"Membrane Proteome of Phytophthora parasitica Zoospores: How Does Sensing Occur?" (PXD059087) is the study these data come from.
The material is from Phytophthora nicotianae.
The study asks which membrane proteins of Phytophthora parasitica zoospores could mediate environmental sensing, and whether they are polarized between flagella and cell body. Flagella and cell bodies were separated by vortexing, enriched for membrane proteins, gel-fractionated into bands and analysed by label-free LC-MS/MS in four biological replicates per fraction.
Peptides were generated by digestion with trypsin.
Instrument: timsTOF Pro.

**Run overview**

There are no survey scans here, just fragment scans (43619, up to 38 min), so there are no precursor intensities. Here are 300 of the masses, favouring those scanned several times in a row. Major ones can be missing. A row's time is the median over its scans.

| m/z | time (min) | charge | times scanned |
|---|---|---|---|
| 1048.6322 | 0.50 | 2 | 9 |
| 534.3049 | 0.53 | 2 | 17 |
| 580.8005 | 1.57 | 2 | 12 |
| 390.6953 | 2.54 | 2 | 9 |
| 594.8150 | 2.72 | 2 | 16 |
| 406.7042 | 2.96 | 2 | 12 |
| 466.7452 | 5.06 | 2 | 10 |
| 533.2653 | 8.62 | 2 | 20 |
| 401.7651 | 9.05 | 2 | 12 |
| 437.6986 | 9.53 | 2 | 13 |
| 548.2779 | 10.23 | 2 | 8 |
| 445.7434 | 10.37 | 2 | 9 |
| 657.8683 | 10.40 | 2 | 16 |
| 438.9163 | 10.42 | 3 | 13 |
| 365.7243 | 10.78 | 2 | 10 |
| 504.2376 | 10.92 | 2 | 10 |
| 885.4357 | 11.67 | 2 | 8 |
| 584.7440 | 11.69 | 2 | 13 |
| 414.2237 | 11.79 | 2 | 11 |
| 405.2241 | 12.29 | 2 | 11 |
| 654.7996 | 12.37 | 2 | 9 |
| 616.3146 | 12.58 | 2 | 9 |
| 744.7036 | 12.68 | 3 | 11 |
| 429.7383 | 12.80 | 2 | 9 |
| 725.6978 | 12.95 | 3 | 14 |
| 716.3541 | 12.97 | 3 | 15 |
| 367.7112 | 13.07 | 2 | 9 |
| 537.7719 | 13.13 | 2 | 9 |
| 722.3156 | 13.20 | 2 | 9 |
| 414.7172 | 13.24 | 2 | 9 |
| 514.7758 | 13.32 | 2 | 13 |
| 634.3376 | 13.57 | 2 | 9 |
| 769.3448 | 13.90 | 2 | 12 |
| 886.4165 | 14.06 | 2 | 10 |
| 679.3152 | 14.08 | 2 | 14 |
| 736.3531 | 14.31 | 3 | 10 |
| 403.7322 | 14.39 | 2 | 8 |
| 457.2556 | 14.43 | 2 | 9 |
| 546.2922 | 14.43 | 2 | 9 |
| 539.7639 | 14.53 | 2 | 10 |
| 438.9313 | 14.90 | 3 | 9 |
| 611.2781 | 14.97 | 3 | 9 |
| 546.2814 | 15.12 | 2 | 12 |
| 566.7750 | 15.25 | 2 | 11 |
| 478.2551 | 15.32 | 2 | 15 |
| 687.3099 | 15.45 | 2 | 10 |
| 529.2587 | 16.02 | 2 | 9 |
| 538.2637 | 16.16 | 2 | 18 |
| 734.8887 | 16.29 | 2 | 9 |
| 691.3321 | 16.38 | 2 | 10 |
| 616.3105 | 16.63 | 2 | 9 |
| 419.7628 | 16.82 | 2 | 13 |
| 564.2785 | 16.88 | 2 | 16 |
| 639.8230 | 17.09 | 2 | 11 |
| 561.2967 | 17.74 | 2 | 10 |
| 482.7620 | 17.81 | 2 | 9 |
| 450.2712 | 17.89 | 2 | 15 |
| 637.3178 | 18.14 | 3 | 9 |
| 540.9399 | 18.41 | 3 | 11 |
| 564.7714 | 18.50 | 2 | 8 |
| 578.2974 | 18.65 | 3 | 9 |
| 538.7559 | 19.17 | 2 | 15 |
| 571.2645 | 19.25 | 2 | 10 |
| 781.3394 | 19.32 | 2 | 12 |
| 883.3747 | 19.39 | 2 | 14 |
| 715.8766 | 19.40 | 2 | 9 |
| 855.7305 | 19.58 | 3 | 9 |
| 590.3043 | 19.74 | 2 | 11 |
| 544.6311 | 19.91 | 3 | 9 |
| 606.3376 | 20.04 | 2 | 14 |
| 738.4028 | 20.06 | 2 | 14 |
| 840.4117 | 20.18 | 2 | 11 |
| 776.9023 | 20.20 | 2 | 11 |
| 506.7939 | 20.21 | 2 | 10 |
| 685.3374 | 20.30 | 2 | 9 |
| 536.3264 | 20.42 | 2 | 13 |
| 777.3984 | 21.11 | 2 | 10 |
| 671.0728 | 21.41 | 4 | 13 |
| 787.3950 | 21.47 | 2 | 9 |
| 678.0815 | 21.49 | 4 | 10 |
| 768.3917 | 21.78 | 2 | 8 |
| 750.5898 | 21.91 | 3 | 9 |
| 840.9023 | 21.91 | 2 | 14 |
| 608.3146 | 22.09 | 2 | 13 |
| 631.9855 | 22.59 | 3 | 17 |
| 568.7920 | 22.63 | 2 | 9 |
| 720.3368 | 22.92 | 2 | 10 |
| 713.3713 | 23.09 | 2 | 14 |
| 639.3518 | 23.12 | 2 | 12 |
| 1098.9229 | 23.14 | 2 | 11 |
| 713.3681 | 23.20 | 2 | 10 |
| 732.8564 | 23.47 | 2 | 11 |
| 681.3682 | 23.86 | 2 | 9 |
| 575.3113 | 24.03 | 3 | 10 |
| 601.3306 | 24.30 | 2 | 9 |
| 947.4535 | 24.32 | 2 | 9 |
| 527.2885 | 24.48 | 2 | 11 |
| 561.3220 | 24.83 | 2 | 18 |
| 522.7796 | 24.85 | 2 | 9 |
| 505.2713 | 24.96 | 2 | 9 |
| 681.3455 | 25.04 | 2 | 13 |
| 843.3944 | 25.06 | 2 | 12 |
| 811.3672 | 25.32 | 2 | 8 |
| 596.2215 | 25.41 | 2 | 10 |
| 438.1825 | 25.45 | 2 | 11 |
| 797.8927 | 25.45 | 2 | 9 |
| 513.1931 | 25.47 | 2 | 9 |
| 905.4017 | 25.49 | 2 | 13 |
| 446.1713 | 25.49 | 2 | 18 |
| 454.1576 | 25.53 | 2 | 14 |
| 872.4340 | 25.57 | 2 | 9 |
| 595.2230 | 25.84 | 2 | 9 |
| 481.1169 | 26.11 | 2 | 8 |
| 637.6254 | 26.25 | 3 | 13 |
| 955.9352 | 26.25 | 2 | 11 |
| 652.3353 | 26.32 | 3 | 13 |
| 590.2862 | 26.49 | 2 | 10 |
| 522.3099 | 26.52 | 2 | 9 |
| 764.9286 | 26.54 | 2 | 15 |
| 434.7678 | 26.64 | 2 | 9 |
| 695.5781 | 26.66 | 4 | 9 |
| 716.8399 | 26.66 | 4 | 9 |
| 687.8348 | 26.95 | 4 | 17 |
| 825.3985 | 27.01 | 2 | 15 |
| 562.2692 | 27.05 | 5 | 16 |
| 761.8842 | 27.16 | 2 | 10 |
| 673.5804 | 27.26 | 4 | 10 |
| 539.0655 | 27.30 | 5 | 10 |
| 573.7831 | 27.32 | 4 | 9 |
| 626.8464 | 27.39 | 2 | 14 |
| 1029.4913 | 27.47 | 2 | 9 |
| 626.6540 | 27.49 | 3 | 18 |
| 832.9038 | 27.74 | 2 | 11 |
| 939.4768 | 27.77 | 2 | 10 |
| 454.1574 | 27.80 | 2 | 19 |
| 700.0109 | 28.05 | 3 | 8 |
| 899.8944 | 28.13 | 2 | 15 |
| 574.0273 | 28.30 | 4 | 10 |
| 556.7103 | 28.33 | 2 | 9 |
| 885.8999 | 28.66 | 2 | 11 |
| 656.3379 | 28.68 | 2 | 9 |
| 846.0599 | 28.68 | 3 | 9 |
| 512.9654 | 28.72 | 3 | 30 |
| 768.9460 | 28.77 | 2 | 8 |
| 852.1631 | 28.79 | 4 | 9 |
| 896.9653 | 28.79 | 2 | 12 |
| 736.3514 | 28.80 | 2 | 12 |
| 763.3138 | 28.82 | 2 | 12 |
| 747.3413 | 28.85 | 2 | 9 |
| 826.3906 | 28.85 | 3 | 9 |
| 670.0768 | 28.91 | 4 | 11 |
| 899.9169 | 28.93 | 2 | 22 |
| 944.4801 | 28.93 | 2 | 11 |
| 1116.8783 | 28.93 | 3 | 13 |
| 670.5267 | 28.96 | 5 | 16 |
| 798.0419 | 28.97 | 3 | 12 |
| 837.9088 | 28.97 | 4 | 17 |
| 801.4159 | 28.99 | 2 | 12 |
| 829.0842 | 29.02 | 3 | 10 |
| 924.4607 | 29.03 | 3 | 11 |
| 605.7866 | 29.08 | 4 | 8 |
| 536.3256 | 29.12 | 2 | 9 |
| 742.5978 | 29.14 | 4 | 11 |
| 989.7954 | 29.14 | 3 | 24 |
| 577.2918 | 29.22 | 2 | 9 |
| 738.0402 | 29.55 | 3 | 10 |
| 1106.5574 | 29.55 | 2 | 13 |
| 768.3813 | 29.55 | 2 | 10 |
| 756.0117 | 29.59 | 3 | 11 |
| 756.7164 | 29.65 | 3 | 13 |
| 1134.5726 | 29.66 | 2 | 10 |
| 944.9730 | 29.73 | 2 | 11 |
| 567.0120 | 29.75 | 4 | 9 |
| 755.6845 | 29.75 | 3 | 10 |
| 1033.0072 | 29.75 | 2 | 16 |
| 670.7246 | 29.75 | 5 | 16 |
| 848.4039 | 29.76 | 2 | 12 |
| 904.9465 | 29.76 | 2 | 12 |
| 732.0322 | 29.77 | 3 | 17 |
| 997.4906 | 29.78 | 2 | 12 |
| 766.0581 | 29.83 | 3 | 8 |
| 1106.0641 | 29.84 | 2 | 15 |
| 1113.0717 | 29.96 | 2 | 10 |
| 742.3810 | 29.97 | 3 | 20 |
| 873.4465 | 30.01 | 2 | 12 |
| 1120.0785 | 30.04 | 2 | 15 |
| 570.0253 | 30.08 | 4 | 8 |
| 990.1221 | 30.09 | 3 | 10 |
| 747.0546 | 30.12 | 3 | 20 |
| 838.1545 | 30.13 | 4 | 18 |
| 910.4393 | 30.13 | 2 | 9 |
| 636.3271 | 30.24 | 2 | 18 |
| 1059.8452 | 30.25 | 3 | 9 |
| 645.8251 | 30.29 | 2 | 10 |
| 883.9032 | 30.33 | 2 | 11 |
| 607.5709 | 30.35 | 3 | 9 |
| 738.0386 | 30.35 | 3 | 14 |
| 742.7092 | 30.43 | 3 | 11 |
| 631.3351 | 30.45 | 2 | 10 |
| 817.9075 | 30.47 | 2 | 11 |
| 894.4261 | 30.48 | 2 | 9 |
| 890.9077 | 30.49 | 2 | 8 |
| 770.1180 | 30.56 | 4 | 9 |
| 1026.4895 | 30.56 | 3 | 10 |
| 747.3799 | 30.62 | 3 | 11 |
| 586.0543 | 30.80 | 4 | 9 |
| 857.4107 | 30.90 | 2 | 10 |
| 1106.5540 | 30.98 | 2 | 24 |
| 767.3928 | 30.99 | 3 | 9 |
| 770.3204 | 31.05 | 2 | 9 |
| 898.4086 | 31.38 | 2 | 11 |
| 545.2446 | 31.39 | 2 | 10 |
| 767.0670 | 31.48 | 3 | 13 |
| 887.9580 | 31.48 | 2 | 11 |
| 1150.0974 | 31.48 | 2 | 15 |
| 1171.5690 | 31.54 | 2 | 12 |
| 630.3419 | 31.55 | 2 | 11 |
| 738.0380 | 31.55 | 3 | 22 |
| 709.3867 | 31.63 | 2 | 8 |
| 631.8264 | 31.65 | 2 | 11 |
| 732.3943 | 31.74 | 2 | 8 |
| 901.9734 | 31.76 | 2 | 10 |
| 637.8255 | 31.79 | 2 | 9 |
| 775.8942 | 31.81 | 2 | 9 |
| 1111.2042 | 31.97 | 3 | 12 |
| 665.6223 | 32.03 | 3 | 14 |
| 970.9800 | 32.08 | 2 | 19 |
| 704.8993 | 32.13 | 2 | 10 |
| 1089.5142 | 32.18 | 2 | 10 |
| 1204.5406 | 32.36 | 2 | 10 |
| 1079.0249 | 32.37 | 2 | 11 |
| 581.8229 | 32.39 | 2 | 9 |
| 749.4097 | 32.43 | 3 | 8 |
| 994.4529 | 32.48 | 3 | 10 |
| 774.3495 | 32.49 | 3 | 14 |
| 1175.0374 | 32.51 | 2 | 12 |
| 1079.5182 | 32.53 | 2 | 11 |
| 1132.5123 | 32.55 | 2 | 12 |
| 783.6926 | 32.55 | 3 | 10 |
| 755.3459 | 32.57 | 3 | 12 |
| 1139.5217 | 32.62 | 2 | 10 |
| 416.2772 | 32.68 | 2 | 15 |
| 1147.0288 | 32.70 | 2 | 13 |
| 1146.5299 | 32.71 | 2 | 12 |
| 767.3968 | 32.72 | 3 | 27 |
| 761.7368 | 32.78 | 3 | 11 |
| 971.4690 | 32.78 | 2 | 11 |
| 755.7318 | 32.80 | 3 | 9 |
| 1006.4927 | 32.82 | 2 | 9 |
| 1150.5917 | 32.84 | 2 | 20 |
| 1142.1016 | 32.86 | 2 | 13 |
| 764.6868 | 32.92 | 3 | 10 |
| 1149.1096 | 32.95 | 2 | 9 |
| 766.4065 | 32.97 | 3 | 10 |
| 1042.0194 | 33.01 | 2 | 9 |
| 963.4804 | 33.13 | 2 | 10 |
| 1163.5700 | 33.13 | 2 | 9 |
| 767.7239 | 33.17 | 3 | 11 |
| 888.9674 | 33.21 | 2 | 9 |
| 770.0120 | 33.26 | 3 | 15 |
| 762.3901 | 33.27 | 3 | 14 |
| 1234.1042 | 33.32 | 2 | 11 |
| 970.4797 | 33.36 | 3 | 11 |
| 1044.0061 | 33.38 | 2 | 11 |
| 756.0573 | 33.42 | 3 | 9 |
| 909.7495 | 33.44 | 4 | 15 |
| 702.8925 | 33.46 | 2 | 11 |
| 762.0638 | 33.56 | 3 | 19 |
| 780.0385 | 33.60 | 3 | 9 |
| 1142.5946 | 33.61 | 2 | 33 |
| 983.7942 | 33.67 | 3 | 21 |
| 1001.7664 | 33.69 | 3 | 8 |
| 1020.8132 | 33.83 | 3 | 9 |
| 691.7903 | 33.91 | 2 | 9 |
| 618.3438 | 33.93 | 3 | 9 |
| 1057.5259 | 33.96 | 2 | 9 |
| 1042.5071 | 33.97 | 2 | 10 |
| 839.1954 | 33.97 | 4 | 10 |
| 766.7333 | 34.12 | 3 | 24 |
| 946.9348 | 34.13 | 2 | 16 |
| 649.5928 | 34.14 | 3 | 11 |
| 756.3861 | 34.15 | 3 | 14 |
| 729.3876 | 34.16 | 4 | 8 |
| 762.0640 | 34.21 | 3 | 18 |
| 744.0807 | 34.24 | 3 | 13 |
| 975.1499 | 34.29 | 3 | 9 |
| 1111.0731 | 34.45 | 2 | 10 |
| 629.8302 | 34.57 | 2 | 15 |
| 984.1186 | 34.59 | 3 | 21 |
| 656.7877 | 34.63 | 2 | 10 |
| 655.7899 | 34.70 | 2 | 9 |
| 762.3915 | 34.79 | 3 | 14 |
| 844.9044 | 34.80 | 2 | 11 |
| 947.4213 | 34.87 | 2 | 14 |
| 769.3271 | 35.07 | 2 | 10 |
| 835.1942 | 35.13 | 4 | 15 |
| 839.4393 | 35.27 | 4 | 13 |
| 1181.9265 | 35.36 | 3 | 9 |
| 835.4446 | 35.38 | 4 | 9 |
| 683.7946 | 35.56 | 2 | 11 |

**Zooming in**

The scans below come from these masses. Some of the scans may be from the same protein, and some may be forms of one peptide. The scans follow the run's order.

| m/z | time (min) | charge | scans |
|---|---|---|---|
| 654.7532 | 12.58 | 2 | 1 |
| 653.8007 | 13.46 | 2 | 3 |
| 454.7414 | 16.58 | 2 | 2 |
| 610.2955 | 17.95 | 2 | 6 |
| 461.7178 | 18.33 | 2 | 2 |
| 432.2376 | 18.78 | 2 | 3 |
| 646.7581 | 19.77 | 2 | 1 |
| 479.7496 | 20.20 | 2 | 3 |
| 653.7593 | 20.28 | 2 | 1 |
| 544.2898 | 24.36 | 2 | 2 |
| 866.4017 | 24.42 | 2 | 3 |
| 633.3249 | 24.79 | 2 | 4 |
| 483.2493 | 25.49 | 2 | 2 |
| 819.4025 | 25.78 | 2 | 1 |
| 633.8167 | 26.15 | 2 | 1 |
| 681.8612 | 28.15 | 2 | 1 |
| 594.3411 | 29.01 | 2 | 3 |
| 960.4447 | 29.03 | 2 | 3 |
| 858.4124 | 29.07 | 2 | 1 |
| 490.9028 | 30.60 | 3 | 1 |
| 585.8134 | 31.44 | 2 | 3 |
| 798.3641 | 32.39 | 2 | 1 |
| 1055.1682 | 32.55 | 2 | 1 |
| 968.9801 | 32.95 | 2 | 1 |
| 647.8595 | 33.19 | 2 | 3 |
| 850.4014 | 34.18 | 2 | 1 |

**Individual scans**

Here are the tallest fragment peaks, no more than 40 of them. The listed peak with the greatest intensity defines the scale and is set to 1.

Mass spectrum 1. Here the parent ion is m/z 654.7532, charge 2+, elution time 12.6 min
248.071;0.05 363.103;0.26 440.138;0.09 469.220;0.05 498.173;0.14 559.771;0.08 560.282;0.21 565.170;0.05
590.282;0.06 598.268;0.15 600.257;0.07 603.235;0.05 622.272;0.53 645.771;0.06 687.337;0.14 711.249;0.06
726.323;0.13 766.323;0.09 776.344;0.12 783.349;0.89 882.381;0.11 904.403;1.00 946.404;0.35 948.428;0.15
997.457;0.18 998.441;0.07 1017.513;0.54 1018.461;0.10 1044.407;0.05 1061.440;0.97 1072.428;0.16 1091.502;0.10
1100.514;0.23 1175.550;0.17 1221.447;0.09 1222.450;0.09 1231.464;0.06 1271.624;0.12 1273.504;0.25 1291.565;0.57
Annotated peaks: 1061.440 is y8, 783.349 is y6, 946.404 is y7, 363.103 is b3, 598.268 is y4, 726.323 is y5, 1222.450 is y9 iso1, 766.323 is y6-NH3, 1221.447 is y9, 711.249 is b6, 248.071 is b2, 469.220 is y3, 1044.407 is y8-NH3, 565.170 is b5-H2O
Suggested sequence: SC[+57.0215]DYGQEM[+15.9949]FR
How sure: 99%
Lower-ranked matches: none found
Source protein: MARVEL domain-containing protein (L914_11604, W2N2B4)

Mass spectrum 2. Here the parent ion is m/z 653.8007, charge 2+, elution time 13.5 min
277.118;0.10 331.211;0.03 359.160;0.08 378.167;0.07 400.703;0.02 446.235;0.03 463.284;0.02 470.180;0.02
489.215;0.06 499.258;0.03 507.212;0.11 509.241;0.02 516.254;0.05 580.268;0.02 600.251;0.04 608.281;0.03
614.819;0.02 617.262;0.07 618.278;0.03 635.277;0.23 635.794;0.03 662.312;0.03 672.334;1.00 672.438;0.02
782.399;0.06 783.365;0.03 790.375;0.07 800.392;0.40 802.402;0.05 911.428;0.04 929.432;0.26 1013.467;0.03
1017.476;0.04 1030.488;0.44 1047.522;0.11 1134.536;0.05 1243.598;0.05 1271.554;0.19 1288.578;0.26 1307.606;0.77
Annotated peaks: 672.334 is y6, 1030.488 is y9, 800.392 is y7, 929.432 is y8, 635.277 is b5, 507.212 is b4, 277.118 is b2, 359.160 is int(TEQ), 617.262 is b5-H2O, 378.167 is b3, 911.428 is y8-H2O, 783.365 is y7-NH3, 1013.467 is y9-NH3, 446.235 is y4, 331.211 is y3, 400.703 is y7²⁺, 580.268 is y10²⁺
Suggested sequence: FETEQPEDVGR
How sure: 99%
Lower-ranked matches: none found
Source protein: DM10 domain-containing protein (L914_03343, W2JK64)

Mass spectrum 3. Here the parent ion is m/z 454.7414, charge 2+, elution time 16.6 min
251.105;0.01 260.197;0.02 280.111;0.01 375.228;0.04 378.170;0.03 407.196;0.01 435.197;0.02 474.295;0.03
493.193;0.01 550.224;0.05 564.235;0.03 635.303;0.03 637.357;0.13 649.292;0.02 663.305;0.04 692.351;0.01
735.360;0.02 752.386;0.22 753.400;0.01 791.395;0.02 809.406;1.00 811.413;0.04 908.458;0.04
Annotated peaks: 809.406 is y7, 752.386 is y6, 637.357 is y5, 375.228 is y3, 474.295 is y4, 378.170 is int(DYV), 791.395 is y7-H2O, 649.292 is b6, 735.360 is y6-NH3, 260.197 is y2, 493.193 is int(DYVD)
Suggested sequence: VGDYVDIK
How sure: 99%
Lower-ranked matches: none found
Source protein: 60S ribosomal protein L21-1 (L916_05640, W2JEA5)

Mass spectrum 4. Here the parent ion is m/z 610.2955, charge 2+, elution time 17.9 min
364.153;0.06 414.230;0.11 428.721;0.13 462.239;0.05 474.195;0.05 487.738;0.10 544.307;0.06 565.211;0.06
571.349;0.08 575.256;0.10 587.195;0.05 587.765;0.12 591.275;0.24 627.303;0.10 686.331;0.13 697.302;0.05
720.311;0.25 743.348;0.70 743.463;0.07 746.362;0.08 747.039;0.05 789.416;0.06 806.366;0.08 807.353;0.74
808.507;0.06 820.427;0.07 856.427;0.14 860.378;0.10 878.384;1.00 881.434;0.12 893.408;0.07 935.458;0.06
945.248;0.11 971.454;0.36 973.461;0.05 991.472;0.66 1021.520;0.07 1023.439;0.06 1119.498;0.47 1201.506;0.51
Annotated peaks: 878.384 is y8, 807.353 is y7, 991.472 is y9, 720.311 is y6, 591.275 is y5, 860.378 is y8-H2O, 462.239 is y4, 973.461 is y9-H2O
Suggested sequence: DILASEEDTAR
How sure: 99%
Lower-ranked matches: none found
Source protein: 50S ribosomal protein L19 (AM587_10009716, W2MZD0)

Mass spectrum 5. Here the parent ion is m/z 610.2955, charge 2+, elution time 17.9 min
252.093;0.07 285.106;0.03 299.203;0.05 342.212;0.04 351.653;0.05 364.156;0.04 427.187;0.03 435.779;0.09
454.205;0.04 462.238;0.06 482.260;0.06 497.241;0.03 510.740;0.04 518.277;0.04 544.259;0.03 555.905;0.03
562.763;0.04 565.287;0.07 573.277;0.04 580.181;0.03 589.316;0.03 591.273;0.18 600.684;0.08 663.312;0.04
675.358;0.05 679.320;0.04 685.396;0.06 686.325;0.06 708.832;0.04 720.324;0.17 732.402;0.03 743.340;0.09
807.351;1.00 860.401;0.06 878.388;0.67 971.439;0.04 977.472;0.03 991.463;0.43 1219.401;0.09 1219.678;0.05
Same precursor as scan 4 and at about the same time. Shared peaks include that scan's y4, y5, y6, y7, y8 and y9.
Annotated peaks: 807.351 is y7, 878.388 is y8, 991.463 is y9, 591.273 is y5, 720.324 is y6, 462.238 is y4, 482.260 is b5-H2O, 351.653 is y6-H2O²⁺, 544.259 is y10-NH3²⁺
Suggested sequence: DILASEEDTAR
How sure: 99%
Lower-ranked matches: none found
Source protein: 50S ribosomal protein L19 (AM587_10009716, W2MZD0)

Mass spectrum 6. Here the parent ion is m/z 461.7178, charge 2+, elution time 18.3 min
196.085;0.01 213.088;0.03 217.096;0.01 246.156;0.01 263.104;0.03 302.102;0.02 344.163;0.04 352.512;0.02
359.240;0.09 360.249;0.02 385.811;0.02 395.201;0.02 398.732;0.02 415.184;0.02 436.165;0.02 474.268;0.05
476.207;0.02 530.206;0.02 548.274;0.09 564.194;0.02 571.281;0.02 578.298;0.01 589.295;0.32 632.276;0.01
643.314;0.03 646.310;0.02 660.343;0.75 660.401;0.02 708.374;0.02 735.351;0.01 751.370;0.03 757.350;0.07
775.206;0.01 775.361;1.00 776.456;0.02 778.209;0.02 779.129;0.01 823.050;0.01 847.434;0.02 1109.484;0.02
Annotated peaks: 775.361 is y7, 589.295 is y5, 359.240 is y3, 757.350 is y7-H2O, 474.268 is y4, 263.104 is b2, 643.314 is y6-NH3, 571.281 is y5-H2O, 564.194 is b5, 415.184 is int(ADDL), 246.156 is y2
Suggested sequence: FDADDLAR
How sure: 99%
Lower-ranked matches: none found
Source protein: 50S ribosomal protein L19 (AM587_10009716, W2MZD0)

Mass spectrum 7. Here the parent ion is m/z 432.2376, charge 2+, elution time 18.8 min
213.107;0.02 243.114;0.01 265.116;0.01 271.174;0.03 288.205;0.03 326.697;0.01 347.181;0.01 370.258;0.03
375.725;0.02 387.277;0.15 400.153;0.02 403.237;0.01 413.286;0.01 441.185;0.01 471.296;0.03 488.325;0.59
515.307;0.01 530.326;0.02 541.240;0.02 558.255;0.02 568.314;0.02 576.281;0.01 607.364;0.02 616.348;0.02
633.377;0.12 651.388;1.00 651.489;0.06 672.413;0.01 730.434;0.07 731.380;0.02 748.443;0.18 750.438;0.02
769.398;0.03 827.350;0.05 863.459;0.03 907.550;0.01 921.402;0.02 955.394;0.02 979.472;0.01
Annotated peaks: 651.388 is y5, 488.325 is y4, 748.443 is y6, 387.277 is y3, 633.377 is y5-H2O, 730.434 is y6-H2O, 288.205 is y2, 471.296 is y4-NH3, 558.255 is b5-H2O
Suggested sequence: DPYTVLR
How sure: 99%
Lower-ranked matches: none found
Source protein: DM10 domain-containing protein (L914_03343, W2JK64)

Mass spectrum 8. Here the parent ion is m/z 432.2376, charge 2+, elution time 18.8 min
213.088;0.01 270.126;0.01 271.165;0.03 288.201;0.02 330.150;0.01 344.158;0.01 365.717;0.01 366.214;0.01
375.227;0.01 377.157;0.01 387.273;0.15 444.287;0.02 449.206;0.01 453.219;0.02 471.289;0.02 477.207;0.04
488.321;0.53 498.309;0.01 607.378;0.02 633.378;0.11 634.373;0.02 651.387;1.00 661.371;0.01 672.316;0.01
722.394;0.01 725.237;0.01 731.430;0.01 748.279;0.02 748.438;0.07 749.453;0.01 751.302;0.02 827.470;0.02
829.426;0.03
The same precursor as scan 7 and at about the same time. Recurring here: that scan's y2, y3, y4, y5 and y6.
Annotated peaks: 651.387 is y5, 488.321 is y4, 387.273 is y3, 633.378 is y5-H2O, 748.438 is y6, 288.201 is y2, 213.088 is b2, 365.717 is y6-H2O²⁺
Suggested sequence: DPYTVLR
How sure: 99%
Lower-ranked matches: none found
Source protein: DM10 domain-containing protein (L914_03343, W2JK64)

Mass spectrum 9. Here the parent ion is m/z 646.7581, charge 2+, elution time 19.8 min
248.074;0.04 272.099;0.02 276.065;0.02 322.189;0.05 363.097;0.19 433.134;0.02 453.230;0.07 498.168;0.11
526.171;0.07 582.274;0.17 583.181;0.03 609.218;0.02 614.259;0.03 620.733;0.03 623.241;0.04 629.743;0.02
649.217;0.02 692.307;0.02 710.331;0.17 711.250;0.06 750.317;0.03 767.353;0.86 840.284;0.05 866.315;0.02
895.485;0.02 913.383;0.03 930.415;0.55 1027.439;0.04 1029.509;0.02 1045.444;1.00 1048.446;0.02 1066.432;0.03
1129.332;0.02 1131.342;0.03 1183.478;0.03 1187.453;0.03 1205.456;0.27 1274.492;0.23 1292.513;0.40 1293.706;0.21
Against scan 1, this peptide measures about 15.99 Da lighter. Shared peaks include that scan's b2, b3 and b6. Moved by the same mass: that scan's y3 to 453.230, y4 to 582.274, y5 to 710.331, y6 to 767.353, y7 to 930.415.
Annotated peaks: 1045.444 is y8, 767.353 is y6, 930.415 is y7, 1292.513 is parent, 363.097 is b3, 582.274 is y4, 710.331 is y5, 453.230 is y3, 711.250 is b6, 322.189 is y2, 840.284 is b7, 248.074 is b2, 1027.439 is y8-H2O, 1187.453 is y9-H2O, 750.317 is y6-NH3, 913.383 is y7-NH3, 583.181 is b5, 276.065 is int(C[+57.0215]D)
Suggested sequence: SC[+57.0215]DYGQEMFR
How sure: 99%
Lower-ranked matches: none found
Source protein: MARVEL domain-containing protein (L914_11604, W2N2B4)

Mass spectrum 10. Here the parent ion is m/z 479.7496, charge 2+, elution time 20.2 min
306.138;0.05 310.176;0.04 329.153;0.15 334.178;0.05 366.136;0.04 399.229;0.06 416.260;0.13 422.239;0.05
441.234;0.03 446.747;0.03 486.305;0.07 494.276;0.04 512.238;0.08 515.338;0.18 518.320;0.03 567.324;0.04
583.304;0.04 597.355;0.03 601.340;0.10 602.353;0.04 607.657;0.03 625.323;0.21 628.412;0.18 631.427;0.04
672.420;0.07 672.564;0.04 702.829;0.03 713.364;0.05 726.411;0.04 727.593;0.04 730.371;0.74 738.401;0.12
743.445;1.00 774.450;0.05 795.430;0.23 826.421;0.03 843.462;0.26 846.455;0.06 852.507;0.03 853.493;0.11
Annotated peaks: 795.430 is y7, 625.323 is y5, 738.401 is y6, 512.238 is y4, 334.178 is b3, 310.176 is y2
Suggested sequence: YGLISDYK
How sure: 99%
Lower-ranked matches: none found
Source protein: Ankyrin-2 (AM587_10009679, A0A0W8D0X3)

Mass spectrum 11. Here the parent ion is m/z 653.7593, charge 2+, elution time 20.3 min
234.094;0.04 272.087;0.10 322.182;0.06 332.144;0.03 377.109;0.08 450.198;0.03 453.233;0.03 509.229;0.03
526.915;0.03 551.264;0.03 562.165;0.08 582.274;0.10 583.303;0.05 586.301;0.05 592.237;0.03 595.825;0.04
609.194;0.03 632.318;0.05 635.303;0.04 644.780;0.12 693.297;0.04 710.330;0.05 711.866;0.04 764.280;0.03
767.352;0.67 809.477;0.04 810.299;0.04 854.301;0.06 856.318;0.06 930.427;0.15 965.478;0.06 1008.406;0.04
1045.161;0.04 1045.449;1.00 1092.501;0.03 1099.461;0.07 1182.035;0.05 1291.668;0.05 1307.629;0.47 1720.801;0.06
Annotated peaks: 1045.449 is y8, 767.352 is y6, 930.427 is y7, 582.274 is y4, 377.109 is b3, 854.301 is b7, 322.182 is y2, 710.330 is y5, 693.297 is y5-NH3, 234.094 is a2, 453.233 is y3
Suggested sequence: SC[+71.0371]DYGQEMFR
How sure: 40%
Lower-ranked matches: something else (prob. 60%)
Source protein: MARVEL domain-containing protein (L914_11604, W2N2B4), if the peptide is right

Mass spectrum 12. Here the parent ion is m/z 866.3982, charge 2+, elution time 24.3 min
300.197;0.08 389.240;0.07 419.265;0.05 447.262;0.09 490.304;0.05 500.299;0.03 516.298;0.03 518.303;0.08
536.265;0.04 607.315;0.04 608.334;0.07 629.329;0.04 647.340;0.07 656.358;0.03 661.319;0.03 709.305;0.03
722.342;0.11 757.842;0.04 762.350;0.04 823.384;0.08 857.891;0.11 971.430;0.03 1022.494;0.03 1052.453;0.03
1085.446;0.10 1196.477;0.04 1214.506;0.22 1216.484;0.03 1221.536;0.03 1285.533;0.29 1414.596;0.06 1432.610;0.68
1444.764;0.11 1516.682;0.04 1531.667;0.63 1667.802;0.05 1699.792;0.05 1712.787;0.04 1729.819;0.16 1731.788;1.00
Annotated peaks: 1731.788 is parent, 1432.610 is y12, 1531.667 is y13, 1285.533 is y11, 1214.506 is y10, 857.891 is parent-NH3²⁺, 722.342 is y6, 1085.446 is y9, 447.262 is b4, 823.384 is y7, 518.303 is b5, 300.197 is b3, 389.240 is y3, 647.340 is b6, 1414.596 is y12-H2O, 419.265 is a4, 490.304 is a5, 607.315 is y5, 536.265 is y4, 629.329 is b6-H2O, 1196.477 is y10-H2O, 1221.536 is y11-CH4SO
Suggested sequence: TVVFAEDM[+15.9949]TDAM[+15.9949]LEK
How sure: 99%
Lower-ranked matches: none found
Source protein: Dynein light chain (AM587_10013901, W2H936)

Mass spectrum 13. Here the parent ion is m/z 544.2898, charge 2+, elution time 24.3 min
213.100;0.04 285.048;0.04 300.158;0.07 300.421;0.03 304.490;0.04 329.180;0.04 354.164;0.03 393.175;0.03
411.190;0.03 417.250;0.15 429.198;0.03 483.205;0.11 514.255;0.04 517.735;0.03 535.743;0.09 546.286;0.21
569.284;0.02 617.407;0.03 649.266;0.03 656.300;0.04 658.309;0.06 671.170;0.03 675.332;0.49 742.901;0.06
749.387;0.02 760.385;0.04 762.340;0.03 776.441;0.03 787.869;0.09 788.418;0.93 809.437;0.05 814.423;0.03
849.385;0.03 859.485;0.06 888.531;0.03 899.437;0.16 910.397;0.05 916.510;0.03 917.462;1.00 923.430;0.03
Annotated peaks: 917.462 is y7, 788.418 is y6, 675.332 is y5, 546.286 is y4, 899.437 is y7-H2O, 417.250 is y3, 300.158 is b3, 658.309 is y5-NH3
Suggested sequence: VAELEEKNR
How sure: 75%
Lower-ranked matches: something else (prob. 25%)
Source protein: GB1/RHD3-type G domain-containing protein (AM588_10010054, A0A0W8DI99), if the peptide is right

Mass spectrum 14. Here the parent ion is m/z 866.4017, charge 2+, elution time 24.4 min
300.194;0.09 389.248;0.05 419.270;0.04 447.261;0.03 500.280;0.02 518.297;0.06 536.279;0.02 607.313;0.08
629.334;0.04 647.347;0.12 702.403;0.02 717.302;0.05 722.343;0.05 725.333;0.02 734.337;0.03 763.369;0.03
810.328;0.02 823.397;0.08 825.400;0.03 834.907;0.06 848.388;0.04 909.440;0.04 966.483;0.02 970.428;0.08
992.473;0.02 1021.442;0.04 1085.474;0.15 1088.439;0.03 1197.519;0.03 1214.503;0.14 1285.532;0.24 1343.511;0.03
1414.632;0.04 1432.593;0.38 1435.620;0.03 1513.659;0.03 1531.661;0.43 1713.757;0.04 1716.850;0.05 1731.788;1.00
Same precursor as scan 12 and at about the same time. The peaks in common include that scan's y3, y5, y6, y7, y10, y11, y12 and y13.
Annotated peaks: 1731.788 is parent, 1531.661 is y13, 1432.593 is y12, 1285.532 is y11, 1085.474 is y9, 1214.503 is y10, 647.347 is b6, 300.194 is b3, 823.397 is y7, 607.313 is y5, 970.428 is y8, 518.297 is b5, 389.248 is y3, 722.343 is y6, 419.270 is a4, 629.334 is b6-H2O, 1513.659 is y13-H2O, 447.261 is b4, 536.279 is y4, 500.280 is b5-H2O
Suggested sequence: TVVFAEDM[+15.9949]TDAM[+15.9949]LEK
How sure: 99%
Lower-ranked matches: none found
Source protein: Dynein light chain (AM587_10013901, W2H936)

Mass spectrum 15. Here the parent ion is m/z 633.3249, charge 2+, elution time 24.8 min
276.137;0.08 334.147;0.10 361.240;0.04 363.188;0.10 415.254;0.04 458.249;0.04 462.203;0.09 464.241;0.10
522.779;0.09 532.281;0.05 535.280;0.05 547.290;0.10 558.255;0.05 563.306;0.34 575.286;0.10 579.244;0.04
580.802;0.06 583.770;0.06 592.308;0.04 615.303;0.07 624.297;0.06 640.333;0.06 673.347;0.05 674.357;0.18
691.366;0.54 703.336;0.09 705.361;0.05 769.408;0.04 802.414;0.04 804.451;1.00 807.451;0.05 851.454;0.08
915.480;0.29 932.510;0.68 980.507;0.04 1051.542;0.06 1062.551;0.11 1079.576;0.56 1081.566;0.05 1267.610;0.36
Annotated peaks: 804.451 is y7, 932.510 is y8, 1079.576 is y9, 691.366 is y6, 563.306 is y5, 915.480 is y8-NH3, 1062.551 is y9-NH3, 547.290 is a5, 363.188 is y3, 575.286 is b5, 464.241 is y4, 462.203 is b4, 276.137 is int(FQ), 558.255 is b5-NH3, 802.414 is b7, 458.249 is y8-NH3²⁺
Suggested sequence: DAFQLQVTSEK
How sure: 99%
Lower-ranked matches: none found
Source protein: Dynein light chain (AM587_10013901, W2H936)

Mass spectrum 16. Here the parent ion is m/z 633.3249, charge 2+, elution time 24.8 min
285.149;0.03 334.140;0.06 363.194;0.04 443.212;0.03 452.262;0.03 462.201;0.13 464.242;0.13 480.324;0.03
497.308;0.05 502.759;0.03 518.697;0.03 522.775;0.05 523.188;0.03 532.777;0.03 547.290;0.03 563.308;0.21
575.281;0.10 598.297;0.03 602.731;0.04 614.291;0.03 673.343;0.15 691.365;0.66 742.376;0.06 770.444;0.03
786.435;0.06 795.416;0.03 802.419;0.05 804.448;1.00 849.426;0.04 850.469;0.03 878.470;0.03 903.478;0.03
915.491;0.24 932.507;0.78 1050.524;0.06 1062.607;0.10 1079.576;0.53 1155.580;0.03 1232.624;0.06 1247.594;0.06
Same precursor as scan 15 and at about the same time. Shared peaks include that scan's b7, y3, y4, y5, y6, y7, y8 and y9.
Annotated peaks: 804.448 is y7, 932.507 is y8, 691.365 is y6, 1079.576 is y9, 915.491 is y8-NH3, 563.308 is y5, 673.343 is y6-H2O, 464.242 is y4, 462.201 is b4, 575.281 is b5, 786.435 is y7-H2O, 334.140 is b3, 802.419 is b7, 363.194 is y3, 547.290 is a5
Suggested sequence: DAFQLQVTSEK
How sure: 99%
Lower-ranked matches: none found
Source protein: Dynein light chain (AM587_10013901, W2H936)

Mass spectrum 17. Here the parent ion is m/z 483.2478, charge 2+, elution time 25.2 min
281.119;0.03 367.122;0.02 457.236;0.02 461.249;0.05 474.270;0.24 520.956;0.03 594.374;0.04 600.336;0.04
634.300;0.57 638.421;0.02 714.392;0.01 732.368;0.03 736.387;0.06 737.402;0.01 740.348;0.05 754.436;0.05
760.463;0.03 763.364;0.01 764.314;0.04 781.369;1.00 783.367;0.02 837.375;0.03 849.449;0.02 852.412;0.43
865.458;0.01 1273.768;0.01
Annotated peaks: 781.369 is y6, 634.300 is y5, 852.412 is y7, 474.270 is y4, 457.236 is y4-NH3, 763.364 is y6-H2O
Suggested sequence: LAFC[+57.0215]LEGR
How sure: 99%
Lower-ranked matches: none found
Source protein: 50S ribosomal protein L19 (AM587_10009716, W2MZD0)

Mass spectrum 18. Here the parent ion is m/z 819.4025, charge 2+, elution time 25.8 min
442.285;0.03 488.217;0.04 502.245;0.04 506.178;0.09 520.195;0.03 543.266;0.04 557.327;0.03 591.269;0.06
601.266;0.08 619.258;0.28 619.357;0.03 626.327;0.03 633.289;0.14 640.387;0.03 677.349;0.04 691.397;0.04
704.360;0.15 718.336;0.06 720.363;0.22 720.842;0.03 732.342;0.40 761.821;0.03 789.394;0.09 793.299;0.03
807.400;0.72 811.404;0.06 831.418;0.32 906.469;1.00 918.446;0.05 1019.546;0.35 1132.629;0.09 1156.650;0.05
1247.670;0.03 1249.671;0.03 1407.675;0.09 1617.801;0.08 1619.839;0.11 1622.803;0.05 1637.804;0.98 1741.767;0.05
Annotated peaks: 906.469 is y9, 1637.804 is parent, 807.400 is y8, 732.342 is b6, 1019.546 is y10, 831.418 is b7, 619.258 is b5, 720.363 is y7, 704.360 is y13²⁺, 1132.629 is y11, 506.178 is b4, 789.394 is y8-H2O, 1407.675 is y13, 591.269 is a5, 918.446 is b8, 1247.670 is y12, 520.195 is int(MC[+57.0215]DL)
Suggested sequence: VMC[+57.0215]DLIVSSNTSGVR
How sure: 99%
Lower-ranked matches: none found
Source protein: 50S ribosomal protein L19 (AM587_10009716, W2MZD0)

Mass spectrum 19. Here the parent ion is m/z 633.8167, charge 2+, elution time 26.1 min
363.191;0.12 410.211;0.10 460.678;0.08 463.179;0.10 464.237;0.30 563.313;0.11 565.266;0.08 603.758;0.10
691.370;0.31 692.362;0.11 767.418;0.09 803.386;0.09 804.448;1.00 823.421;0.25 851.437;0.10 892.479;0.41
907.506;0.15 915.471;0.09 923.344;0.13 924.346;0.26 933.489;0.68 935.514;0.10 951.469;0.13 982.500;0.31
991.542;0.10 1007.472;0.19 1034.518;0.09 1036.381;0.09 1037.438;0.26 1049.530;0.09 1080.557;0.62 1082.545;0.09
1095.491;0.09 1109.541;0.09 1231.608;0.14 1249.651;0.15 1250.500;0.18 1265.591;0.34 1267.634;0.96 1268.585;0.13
Against scan 15, this peptide measures about 0.98 Da heavier. Recurring here: scan 15's y3, y4, y5, y6 and y7. Shifted by that mass: that scan's b4 to 463.179, b7 to 803.386, y8 to 933.489, y9 to 1080.557.
Annotated peaks: 804.448 is y7, 933.489 is y8, 1080.557 is y9, 691.370 is y6, 464.237 is y4, 363.191 is y3, 563.313 is y5, 463.179 is b4, 803.386 is b7, 915.471 is y8-H2O
Suggested sequence: DAFQ[+0.9840]LQVTSEK
How sure: 99%
Lower-ranked matches: none found
Source protein: Dynein light chain (AM587_10013901, W2H936)

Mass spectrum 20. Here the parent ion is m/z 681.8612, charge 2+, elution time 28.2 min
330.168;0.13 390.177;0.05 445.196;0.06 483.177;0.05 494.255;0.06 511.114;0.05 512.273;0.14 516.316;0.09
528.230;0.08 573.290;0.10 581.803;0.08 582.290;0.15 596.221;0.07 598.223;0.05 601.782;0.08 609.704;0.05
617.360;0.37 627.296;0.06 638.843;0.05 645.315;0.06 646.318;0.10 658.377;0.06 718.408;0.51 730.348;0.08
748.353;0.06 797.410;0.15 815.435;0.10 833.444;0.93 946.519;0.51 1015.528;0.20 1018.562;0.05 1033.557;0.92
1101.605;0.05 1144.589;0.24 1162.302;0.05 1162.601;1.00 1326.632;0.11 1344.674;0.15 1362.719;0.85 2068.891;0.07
Annotated peaks: 1162.601 is y10, 833.444 is y7, 1033.557 is y9, 1362.719 is parent, 946.519 is y8, 718.408 is y6, 617.360 is y5, 1144.589 is y10-H2O, 1015.528 is y9-H2O, 512.273 is b5-H2O, 330.168 is b3, 815.435 is y7-H2O, 573.290 is y10-NH3²⁺, 516.316 is y4, 581.803 is y10²⁺, 445.196 is int(ESLD), 645.315 is b6, 627.296 is b6-H2O
Suggested sequence: SIESLDTTEVLR
How sure: 99%
Lower-ranked matches: none found
Source protein: DM10 domain-containing protein (L914_03343, W2JK64)

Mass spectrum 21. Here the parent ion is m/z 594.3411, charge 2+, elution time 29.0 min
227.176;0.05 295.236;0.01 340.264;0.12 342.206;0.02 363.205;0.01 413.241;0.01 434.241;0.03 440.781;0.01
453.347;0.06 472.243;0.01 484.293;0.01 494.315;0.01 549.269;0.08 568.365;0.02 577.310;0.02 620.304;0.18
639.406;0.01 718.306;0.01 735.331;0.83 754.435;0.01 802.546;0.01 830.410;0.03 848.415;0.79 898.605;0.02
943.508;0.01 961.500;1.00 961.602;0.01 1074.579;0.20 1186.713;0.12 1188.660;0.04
Annotated peaks: 961.500 is y9, 735.331 is y7, 848.415 is y8, 1074.579 is y10, 620.304 is y6, 340.264 is b3, 549.269 is y5, 453.347 is b4, 227.176 is b2, 830.410 is y8-H2O, 434.241 is y4, 342.206 is int(LLD), 568.365 is b5, 718.306 is y7-NH3, 639.406 is b6, 943.508 is y9-H2O, 472.243 is y9-H2O²⁺, 754.435 is b7, 363.205 is y3, 413.241 is int(LLDA)
Suggested sequence: ILLLDADASTR
How sure: 99%
Lower-ranked matches: none found
Source protein: DM10 domain-containing protein (L914_03343, W2JK64)

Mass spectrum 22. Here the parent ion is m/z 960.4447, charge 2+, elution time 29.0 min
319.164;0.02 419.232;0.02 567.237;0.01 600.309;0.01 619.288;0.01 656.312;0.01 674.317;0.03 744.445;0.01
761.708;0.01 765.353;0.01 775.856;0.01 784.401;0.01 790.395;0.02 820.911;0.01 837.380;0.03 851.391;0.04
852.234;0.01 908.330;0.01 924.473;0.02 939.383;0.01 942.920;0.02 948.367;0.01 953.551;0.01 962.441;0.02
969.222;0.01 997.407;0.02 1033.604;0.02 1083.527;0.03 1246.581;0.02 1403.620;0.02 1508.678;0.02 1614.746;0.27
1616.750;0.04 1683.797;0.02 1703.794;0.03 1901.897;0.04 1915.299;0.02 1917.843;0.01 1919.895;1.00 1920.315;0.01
Annotated peaks: 1919.895 is parent, 1614.746 is y15, 851.391 is y16²⁺, 674.317 is b7, 837.380 is b8, 1083.527 is y10, 1246.581 is y11, 1403.620 is b13, 419.232 is int(GYVV), 319.164 is y3, 1683.797 is y16-H2O, 997.407 is b9, 656.312 is b7-H2O
Suggested sequence: FASPDGVYC[+57.0215]SGYVVVN[+0.9840]GK
How sure: 80%
Lower-ranked matches: something else (prob. 20%)
Source protein: Ankyrin-2 (AM587_10009679, A0A0W8D0X3), if the peptide is right

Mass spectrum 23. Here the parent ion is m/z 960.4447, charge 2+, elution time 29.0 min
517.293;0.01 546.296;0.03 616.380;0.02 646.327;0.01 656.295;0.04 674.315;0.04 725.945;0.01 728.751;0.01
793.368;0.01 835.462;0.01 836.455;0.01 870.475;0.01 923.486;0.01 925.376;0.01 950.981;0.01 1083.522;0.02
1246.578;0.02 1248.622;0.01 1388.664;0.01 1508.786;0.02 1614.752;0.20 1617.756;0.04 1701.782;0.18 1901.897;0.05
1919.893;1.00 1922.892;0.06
Annotated peaks: 1919.893 is parent, 1614.752 is y15, 1701.782 is y16, 674.315 is b7, 1246.578 is y11, 1083.522 is y10, 517.293 is y5, 923.486 is y9, 836.455 is y8
Suggested sequence: FASPDGVYC[+57.0215]SGYVVVN[+0.9840]GK
How sure: 85%
Lower-ranked matches: something else (prob. 15%)
Source protein: Ankyrin-2 (AM587_10009679, A0A0W8D0X3)

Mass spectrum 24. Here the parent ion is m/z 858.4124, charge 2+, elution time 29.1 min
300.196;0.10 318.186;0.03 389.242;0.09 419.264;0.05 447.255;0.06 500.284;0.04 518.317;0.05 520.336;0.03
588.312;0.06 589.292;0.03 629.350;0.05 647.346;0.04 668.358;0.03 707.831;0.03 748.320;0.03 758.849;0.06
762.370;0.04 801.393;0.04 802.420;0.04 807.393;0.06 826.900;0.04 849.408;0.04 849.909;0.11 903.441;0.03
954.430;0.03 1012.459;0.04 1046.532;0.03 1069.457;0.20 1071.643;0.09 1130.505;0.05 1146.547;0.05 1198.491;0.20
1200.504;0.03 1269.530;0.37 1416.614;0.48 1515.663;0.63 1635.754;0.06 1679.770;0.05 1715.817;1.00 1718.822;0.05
Against scan 12, the neutral mass is about 15.97 Da lighter. The peaks in common include scan 12's b3, b4, b6 and y3. Shifted by that mass: scan 12's y9 to 1069.457, y12 to 1416.614, y13 to 1515.663.
Annotated peaks: 1515.663 is y13, 1416.614 is y12, 1269.530 is y11, 1198.491 is y10, 1069.457 is y9, 300.196 is b3, 389.242 is y3, 447.255 is b4, 807.393 is y7, 419.264 is a4, 849.408 is parent-H2O²⁺, 647.346 is b6, 500.284 is b5-H2O, 762.370 is b7, 954.430 is y8
Suggested sequence: TVVFAEDM[+15.9949]TDAMLEK
How sure: 90%
Lower-ranked matches: none found
Source protein: Dynein light chain (AM587_10013901, W2H936)

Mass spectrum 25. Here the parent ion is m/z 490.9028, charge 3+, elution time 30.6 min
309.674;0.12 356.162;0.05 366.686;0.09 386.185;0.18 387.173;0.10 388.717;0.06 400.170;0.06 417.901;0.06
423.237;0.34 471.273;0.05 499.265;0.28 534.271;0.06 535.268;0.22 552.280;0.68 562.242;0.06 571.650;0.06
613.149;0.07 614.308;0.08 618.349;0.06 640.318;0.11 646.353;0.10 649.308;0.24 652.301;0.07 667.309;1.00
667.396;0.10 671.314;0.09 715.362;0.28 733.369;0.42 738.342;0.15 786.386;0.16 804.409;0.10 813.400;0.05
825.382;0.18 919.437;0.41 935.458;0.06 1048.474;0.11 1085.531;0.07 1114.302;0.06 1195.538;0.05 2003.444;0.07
Annotated peaks: 667.309 is y5, 552.280 is y4, 733.369 is b6, 919.437 is b8, 423.237 is y3, 715.362 is b6-H2O, 499.265 is b4, 386.185 is b3, 825.382 is y7, 786.386 is b7-H2O, 738.342 is y6, 1048.474 is b9, 804.409 is b7, 1085.531 is y9, 534.271 is y4-H2O, 471.273 is a4, 1195.538 is b10
Suggested sequence: TFHLFSADEFTR
How sure: 99%
Lower-ranked matches: none found
Source protein: DM10 domain-containing protein (L914_03343, W2JK64)

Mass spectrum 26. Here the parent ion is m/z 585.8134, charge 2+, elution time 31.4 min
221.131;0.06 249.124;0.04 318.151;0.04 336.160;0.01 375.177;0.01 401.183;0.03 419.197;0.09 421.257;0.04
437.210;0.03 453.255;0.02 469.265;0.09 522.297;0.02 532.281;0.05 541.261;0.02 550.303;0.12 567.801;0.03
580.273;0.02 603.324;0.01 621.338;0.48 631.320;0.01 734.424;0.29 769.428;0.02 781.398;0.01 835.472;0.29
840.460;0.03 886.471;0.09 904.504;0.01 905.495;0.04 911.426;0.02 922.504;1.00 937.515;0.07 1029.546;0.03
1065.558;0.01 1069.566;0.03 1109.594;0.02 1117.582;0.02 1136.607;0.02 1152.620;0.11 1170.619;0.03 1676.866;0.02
Annotated peaks: 922.504 is y8, 621.338 is y5, 835.472 is y7, 734.424 is y6, 550.303 is y4, 419.197 is b4-H2O, 221.131 is a2, 532.281 is b5-H2O, 318.151 is b3-H2O, 421.257 is y3, 249.124 is b2, 437.210 is b4, 1170.619 is parent, 1069.566 is y9, 904.504 is y8-H2O, 336.160 is b3, 603.324 is b6-H2O
Suggested sequence: TFSTIAEFVR
How sure: 99%
Lower-ranked matches: none found
Source protein: Dynein light chain (AM587_10013901, W2H936)

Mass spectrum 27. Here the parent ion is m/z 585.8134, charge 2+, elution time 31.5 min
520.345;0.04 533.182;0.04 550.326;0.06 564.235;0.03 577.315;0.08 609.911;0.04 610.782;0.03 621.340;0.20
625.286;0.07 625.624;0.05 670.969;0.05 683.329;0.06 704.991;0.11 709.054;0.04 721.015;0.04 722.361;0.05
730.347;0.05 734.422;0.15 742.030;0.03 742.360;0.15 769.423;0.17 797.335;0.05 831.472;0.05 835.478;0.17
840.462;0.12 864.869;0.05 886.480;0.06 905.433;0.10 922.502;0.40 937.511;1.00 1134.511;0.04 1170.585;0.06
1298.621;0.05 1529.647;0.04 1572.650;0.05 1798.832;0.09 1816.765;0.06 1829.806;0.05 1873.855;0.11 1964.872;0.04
Same precursor as scan 26 and at about the same time. The peaks in common include scan 26's y5, y6, y7 and y8.
Annotated peaks: 922.502 is y8, 621.340 is y5, 835.478 is y7, 734.422 is y6
Suggested sequence: TFSTIAEFVR
How sure: 90%
Lower-ranked matches: none found
Source protein: Dynein light chain (AM587_10013901, W2H936)

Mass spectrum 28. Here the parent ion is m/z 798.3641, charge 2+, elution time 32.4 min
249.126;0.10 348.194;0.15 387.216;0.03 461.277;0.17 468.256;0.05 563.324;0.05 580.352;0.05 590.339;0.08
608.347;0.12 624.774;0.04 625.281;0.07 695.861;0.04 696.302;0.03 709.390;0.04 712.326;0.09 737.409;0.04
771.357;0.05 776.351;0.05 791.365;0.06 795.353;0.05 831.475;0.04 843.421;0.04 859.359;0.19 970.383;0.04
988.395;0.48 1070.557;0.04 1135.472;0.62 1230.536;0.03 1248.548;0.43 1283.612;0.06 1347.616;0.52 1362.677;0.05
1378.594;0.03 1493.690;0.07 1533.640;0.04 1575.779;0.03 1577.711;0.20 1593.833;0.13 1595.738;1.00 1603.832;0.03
Annotated peaks: 1595.738 is parent, 1135.472 is y9, 1347.616 is y11, 988.395 is y8, 1248.548 is y10, 859.359 is y7, 461.277 is b4, 348.194 is b3, 608.347 is b5, 249.126 is b2, 712.326 is y6, 590.339 is b5-H2O, 795.353 is y7-CH4SO, 580.352 is a5, 970.383 is y8-H2O, 624.774 is y10²⁺, 1378.594 is b11, 1230.536 is y10-H2O
Suggested sequence: TFVLFEM[+15.9949]DEYSAK
How sure: 90%
Lower-ranked matches: none found
Source protein: DM10 domain-containing protein (L914_03343, W2JK64)

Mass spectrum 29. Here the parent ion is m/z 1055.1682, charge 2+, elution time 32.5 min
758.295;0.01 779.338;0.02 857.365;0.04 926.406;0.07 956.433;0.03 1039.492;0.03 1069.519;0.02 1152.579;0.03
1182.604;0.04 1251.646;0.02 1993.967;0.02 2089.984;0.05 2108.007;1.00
Annotated peaks: none
Suggested sequence: none found
Several fragments fit a peptide of similar m/z: NPDDSTQVVLIFC[+57.0215]NQTEK [z=2] - 758.295 is b7, 779.338 is y6, 857.365 is b8, 926.406 is y7, 956.433 is b9, 1039.492 is y8, 1069.519 is b10, 1152.579 is y9, 1182.604 is b11, 1251.646 is y10

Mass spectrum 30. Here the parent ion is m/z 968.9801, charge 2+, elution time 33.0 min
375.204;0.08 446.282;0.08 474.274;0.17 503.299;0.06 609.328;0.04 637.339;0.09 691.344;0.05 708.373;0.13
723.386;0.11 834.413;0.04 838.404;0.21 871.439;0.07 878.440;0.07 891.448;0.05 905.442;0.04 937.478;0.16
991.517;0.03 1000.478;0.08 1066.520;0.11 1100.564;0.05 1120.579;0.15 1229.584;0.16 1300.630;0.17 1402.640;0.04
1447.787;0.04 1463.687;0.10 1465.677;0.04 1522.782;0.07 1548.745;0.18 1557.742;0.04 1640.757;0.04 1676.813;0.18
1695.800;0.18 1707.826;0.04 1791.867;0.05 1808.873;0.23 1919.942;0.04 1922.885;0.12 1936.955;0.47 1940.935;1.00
Annotated peaks: 1936.955 is parent, 838.404 is y7, 1676.813 is y14, 474.274 is b4, 1300.630 is y11, 937.478 is y8, 1229.584 is y10, 708.373 is b6, 1066.520 is y9, 723.386 is y6, 1463.687 is y12, 637.339 is b5, 1000.478 is b8, 375.204 is b3, 871.439 is b7, 503.299 is y4, 691.344 is b6-NH3
Suggested sequence: FINVYAYEVDGYTVQR
How sure: 99%
Lower-ranked matches: none found
Source protein: Ankyrin-2 (AM587_10009679, A0A0W8D0X3)

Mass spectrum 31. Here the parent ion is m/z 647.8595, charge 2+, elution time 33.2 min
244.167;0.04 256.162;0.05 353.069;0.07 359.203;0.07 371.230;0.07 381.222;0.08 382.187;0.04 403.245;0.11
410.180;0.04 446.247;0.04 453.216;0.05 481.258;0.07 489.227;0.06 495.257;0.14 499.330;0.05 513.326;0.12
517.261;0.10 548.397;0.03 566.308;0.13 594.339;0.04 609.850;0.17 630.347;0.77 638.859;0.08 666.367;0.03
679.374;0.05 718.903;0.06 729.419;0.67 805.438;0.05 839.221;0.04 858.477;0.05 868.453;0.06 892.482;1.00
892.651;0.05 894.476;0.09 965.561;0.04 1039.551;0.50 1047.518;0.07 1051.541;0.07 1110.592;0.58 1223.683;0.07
Annotated peaks: 892.482 is y8, 630.347 is y6, 729.419 is y7, 1110.592 is y10, 1039.551 is y9, 566.308 is b5, 517.261 is y5, 638.859 is parent-H2O²⁺, 371.230 is int(VLSA), 1223.683 is y11, 1051.541 is b10, 256.162 is b3, 244.167 is y2
Suggested sequence: ALAFYVLSADPK
How sure: 99%
Lower-ranked matches: none found
Source protein: 50S ribosomal protein L19 (AM587_10009716, W2MZD0)

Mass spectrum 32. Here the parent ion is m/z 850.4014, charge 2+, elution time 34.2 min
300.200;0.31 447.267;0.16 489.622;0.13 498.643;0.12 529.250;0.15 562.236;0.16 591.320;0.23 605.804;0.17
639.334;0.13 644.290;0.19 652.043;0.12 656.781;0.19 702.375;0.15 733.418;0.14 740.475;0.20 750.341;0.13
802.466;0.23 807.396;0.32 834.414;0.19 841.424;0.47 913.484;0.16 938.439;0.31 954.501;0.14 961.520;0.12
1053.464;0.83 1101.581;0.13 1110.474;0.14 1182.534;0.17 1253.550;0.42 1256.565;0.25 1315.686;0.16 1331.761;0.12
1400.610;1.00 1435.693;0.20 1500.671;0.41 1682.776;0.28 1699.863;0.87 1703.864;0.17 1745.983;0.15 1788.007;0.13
Against scan 12, the neutral mass is about 31.99 Da lighter. Recurring here: that scan's b4. Shifted by that mass: scan 12's y9 to 1053.464, y11 to 1253.550, y12 to 1400.610.
Annotated peaks: 1400.610 is y12, 1053.464 is y9, 1253.550 is y11, 807.396 is y7, 938.439 is y8, 591.320 is y5, 447.267 is b4, 750.341 is y13²⁺
Suggested sequence: TVVFAEDMTDAMLEK
How sure: 99%
Lower-ranked matches: none found
Source protein: Dynein light chain (AM587_10013901, W2H936)

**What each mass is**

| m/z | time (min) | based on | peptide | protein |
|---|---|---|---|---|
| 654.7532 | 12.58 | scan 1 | SC[+57.0215]DYGQEM[+15.9949]FR | MARVEL domain-containing protein (W2N2B4) |
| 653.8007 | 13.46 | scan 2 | FETEQPEDVGR | DM10 domain-containing protein (W2JK64) |
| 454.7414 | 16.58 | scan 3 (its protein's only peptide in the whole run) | VGDYVDIK | 60S ribosomal protein L21-1 (W2JEA5) (rests on one peptide) |
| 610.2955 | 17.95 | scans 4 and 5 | DILASEEDTAR | 50S ribosomal protein L19 (W2MZD0) |
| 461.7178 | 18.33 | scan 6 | FDADDLAR | 50S ribosomal protein L19 (W2MZD0) |
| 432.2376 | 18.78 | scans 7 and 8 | DPYTVLR | DM10 domain-containing protein (W2JK64) |
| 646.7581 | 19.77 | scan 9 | SC[+57.0215]DYGQEMFR | MARVEL domain-containing protein (W2N2B4) |
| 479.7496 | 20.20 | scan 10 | YGLISDYK | Ankyrin-2 (A0A0W8D0X3) |
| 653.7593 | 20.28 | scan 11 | SC[+71.0371]DYGQEMFR (only a guess) | MARVEL domain-containing protein (W2N2B4), if the peptide is right |
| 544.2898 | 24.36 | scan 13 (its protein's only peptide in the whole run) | VAELEEKNR (uncertain) | GB1/RHD3-type G domain-containing protein (A0A0W8DI99), if the peptide is right (rests on one peptide) |
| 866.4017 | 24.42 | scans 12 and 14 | TVVFAEDM[+15.9949]TDAM[+15.9949]LEK | Dynein light chain (W2H936) |
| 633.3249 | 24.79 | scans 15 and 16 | DAFQLQVTSEK | Dynein light chain (W2H936) |
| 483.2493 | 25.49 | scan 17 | LAFC[+57.0215]LEGR | 50S ribosomal protein L19 (W2MZD0) |
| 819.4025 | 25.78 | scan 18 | VMC[+57.0215]DLIVSSNTSGVR | 50S ribosomal protein L19 (W2MZD0) |
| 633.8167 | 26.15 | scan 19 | DAFQ[+0.9840]LQVTSEK | Dynein light chain (W2H936) |
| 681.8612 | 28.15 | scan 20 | SIESLDTTEVLR | DM10 domain-containing protein (W2JK64) |
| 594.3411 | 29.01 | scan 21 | ILLLDADASTR | DM10 domain-containing protein (W2JK64) |
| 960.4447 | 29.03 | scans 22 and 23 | FASPDGVYC[+57.0215]SGYVVVN[+0.9840]GK | Ankyrin-2 (A0A0W8D0X3) |
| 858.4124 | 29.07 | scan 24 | TVVFAEDM[+15.9949]TDAMLEK | Dynein light chain (W2H936) |
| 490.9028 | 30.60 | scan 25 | TFHLFSADEFTR | DM10 domain-containing protein (W2JK64) |
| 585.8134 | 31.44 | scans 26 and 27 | TFSTIAEFVR | Dynein light chain (W2H936) |
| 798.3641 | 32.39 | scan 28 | TFVLFEM[+15.9949]DEYSAK | DM10 domain-containing protein (W2JK64) |
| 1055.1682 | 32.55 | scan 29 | not assigned | - |
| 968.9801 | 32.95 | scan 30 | FINVYAYEVDGYTVQR | Ankyrin-2 (A0A0W8D0X3) |
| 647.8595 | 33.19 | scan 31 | ALAFYVLSADPK | 50S ribosomal protein L19 (W2MZD0) |
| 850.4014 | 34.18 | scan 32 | TVVFAEDMTDAMLEK | Dynein light chain (W2H936) |

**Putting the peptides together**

- Scans 2, 7, 8, 20, 21, 25 and 28: 6 peptides of DM10 domain-containing protein (L914_03343, W2JK64). These scans cover residues 168-179, 198-204, 356-366, 421-432, 437-447 and 519-531 of its 621 residues.
- Scans 4, 5, 6, 17, 18 and 31: 5 peptides of 50S ribosomal protein L19 (AM587_10009716, W2MZD0). These scans cover residues 15-22, 35-46, 123-130, 163-173 and 198-212 of its 268 residues.
- Scans 10, 23 and 30: 3 peptides of Ankyrin-2 (AM587_10009679, A0A0W8D0X3). These scans cover residues 602-609, 619-636 and 657-672 of its 696 residues. Scan 22 may belong here too.
- Scans 12, 14, 15, 16, 19, 24, 26, 27 and 32: 3 peptides of Dynein light chain (AM587_10013901, W2H936). These scans cover residues 12-26 and 33-53 of its 99 residues.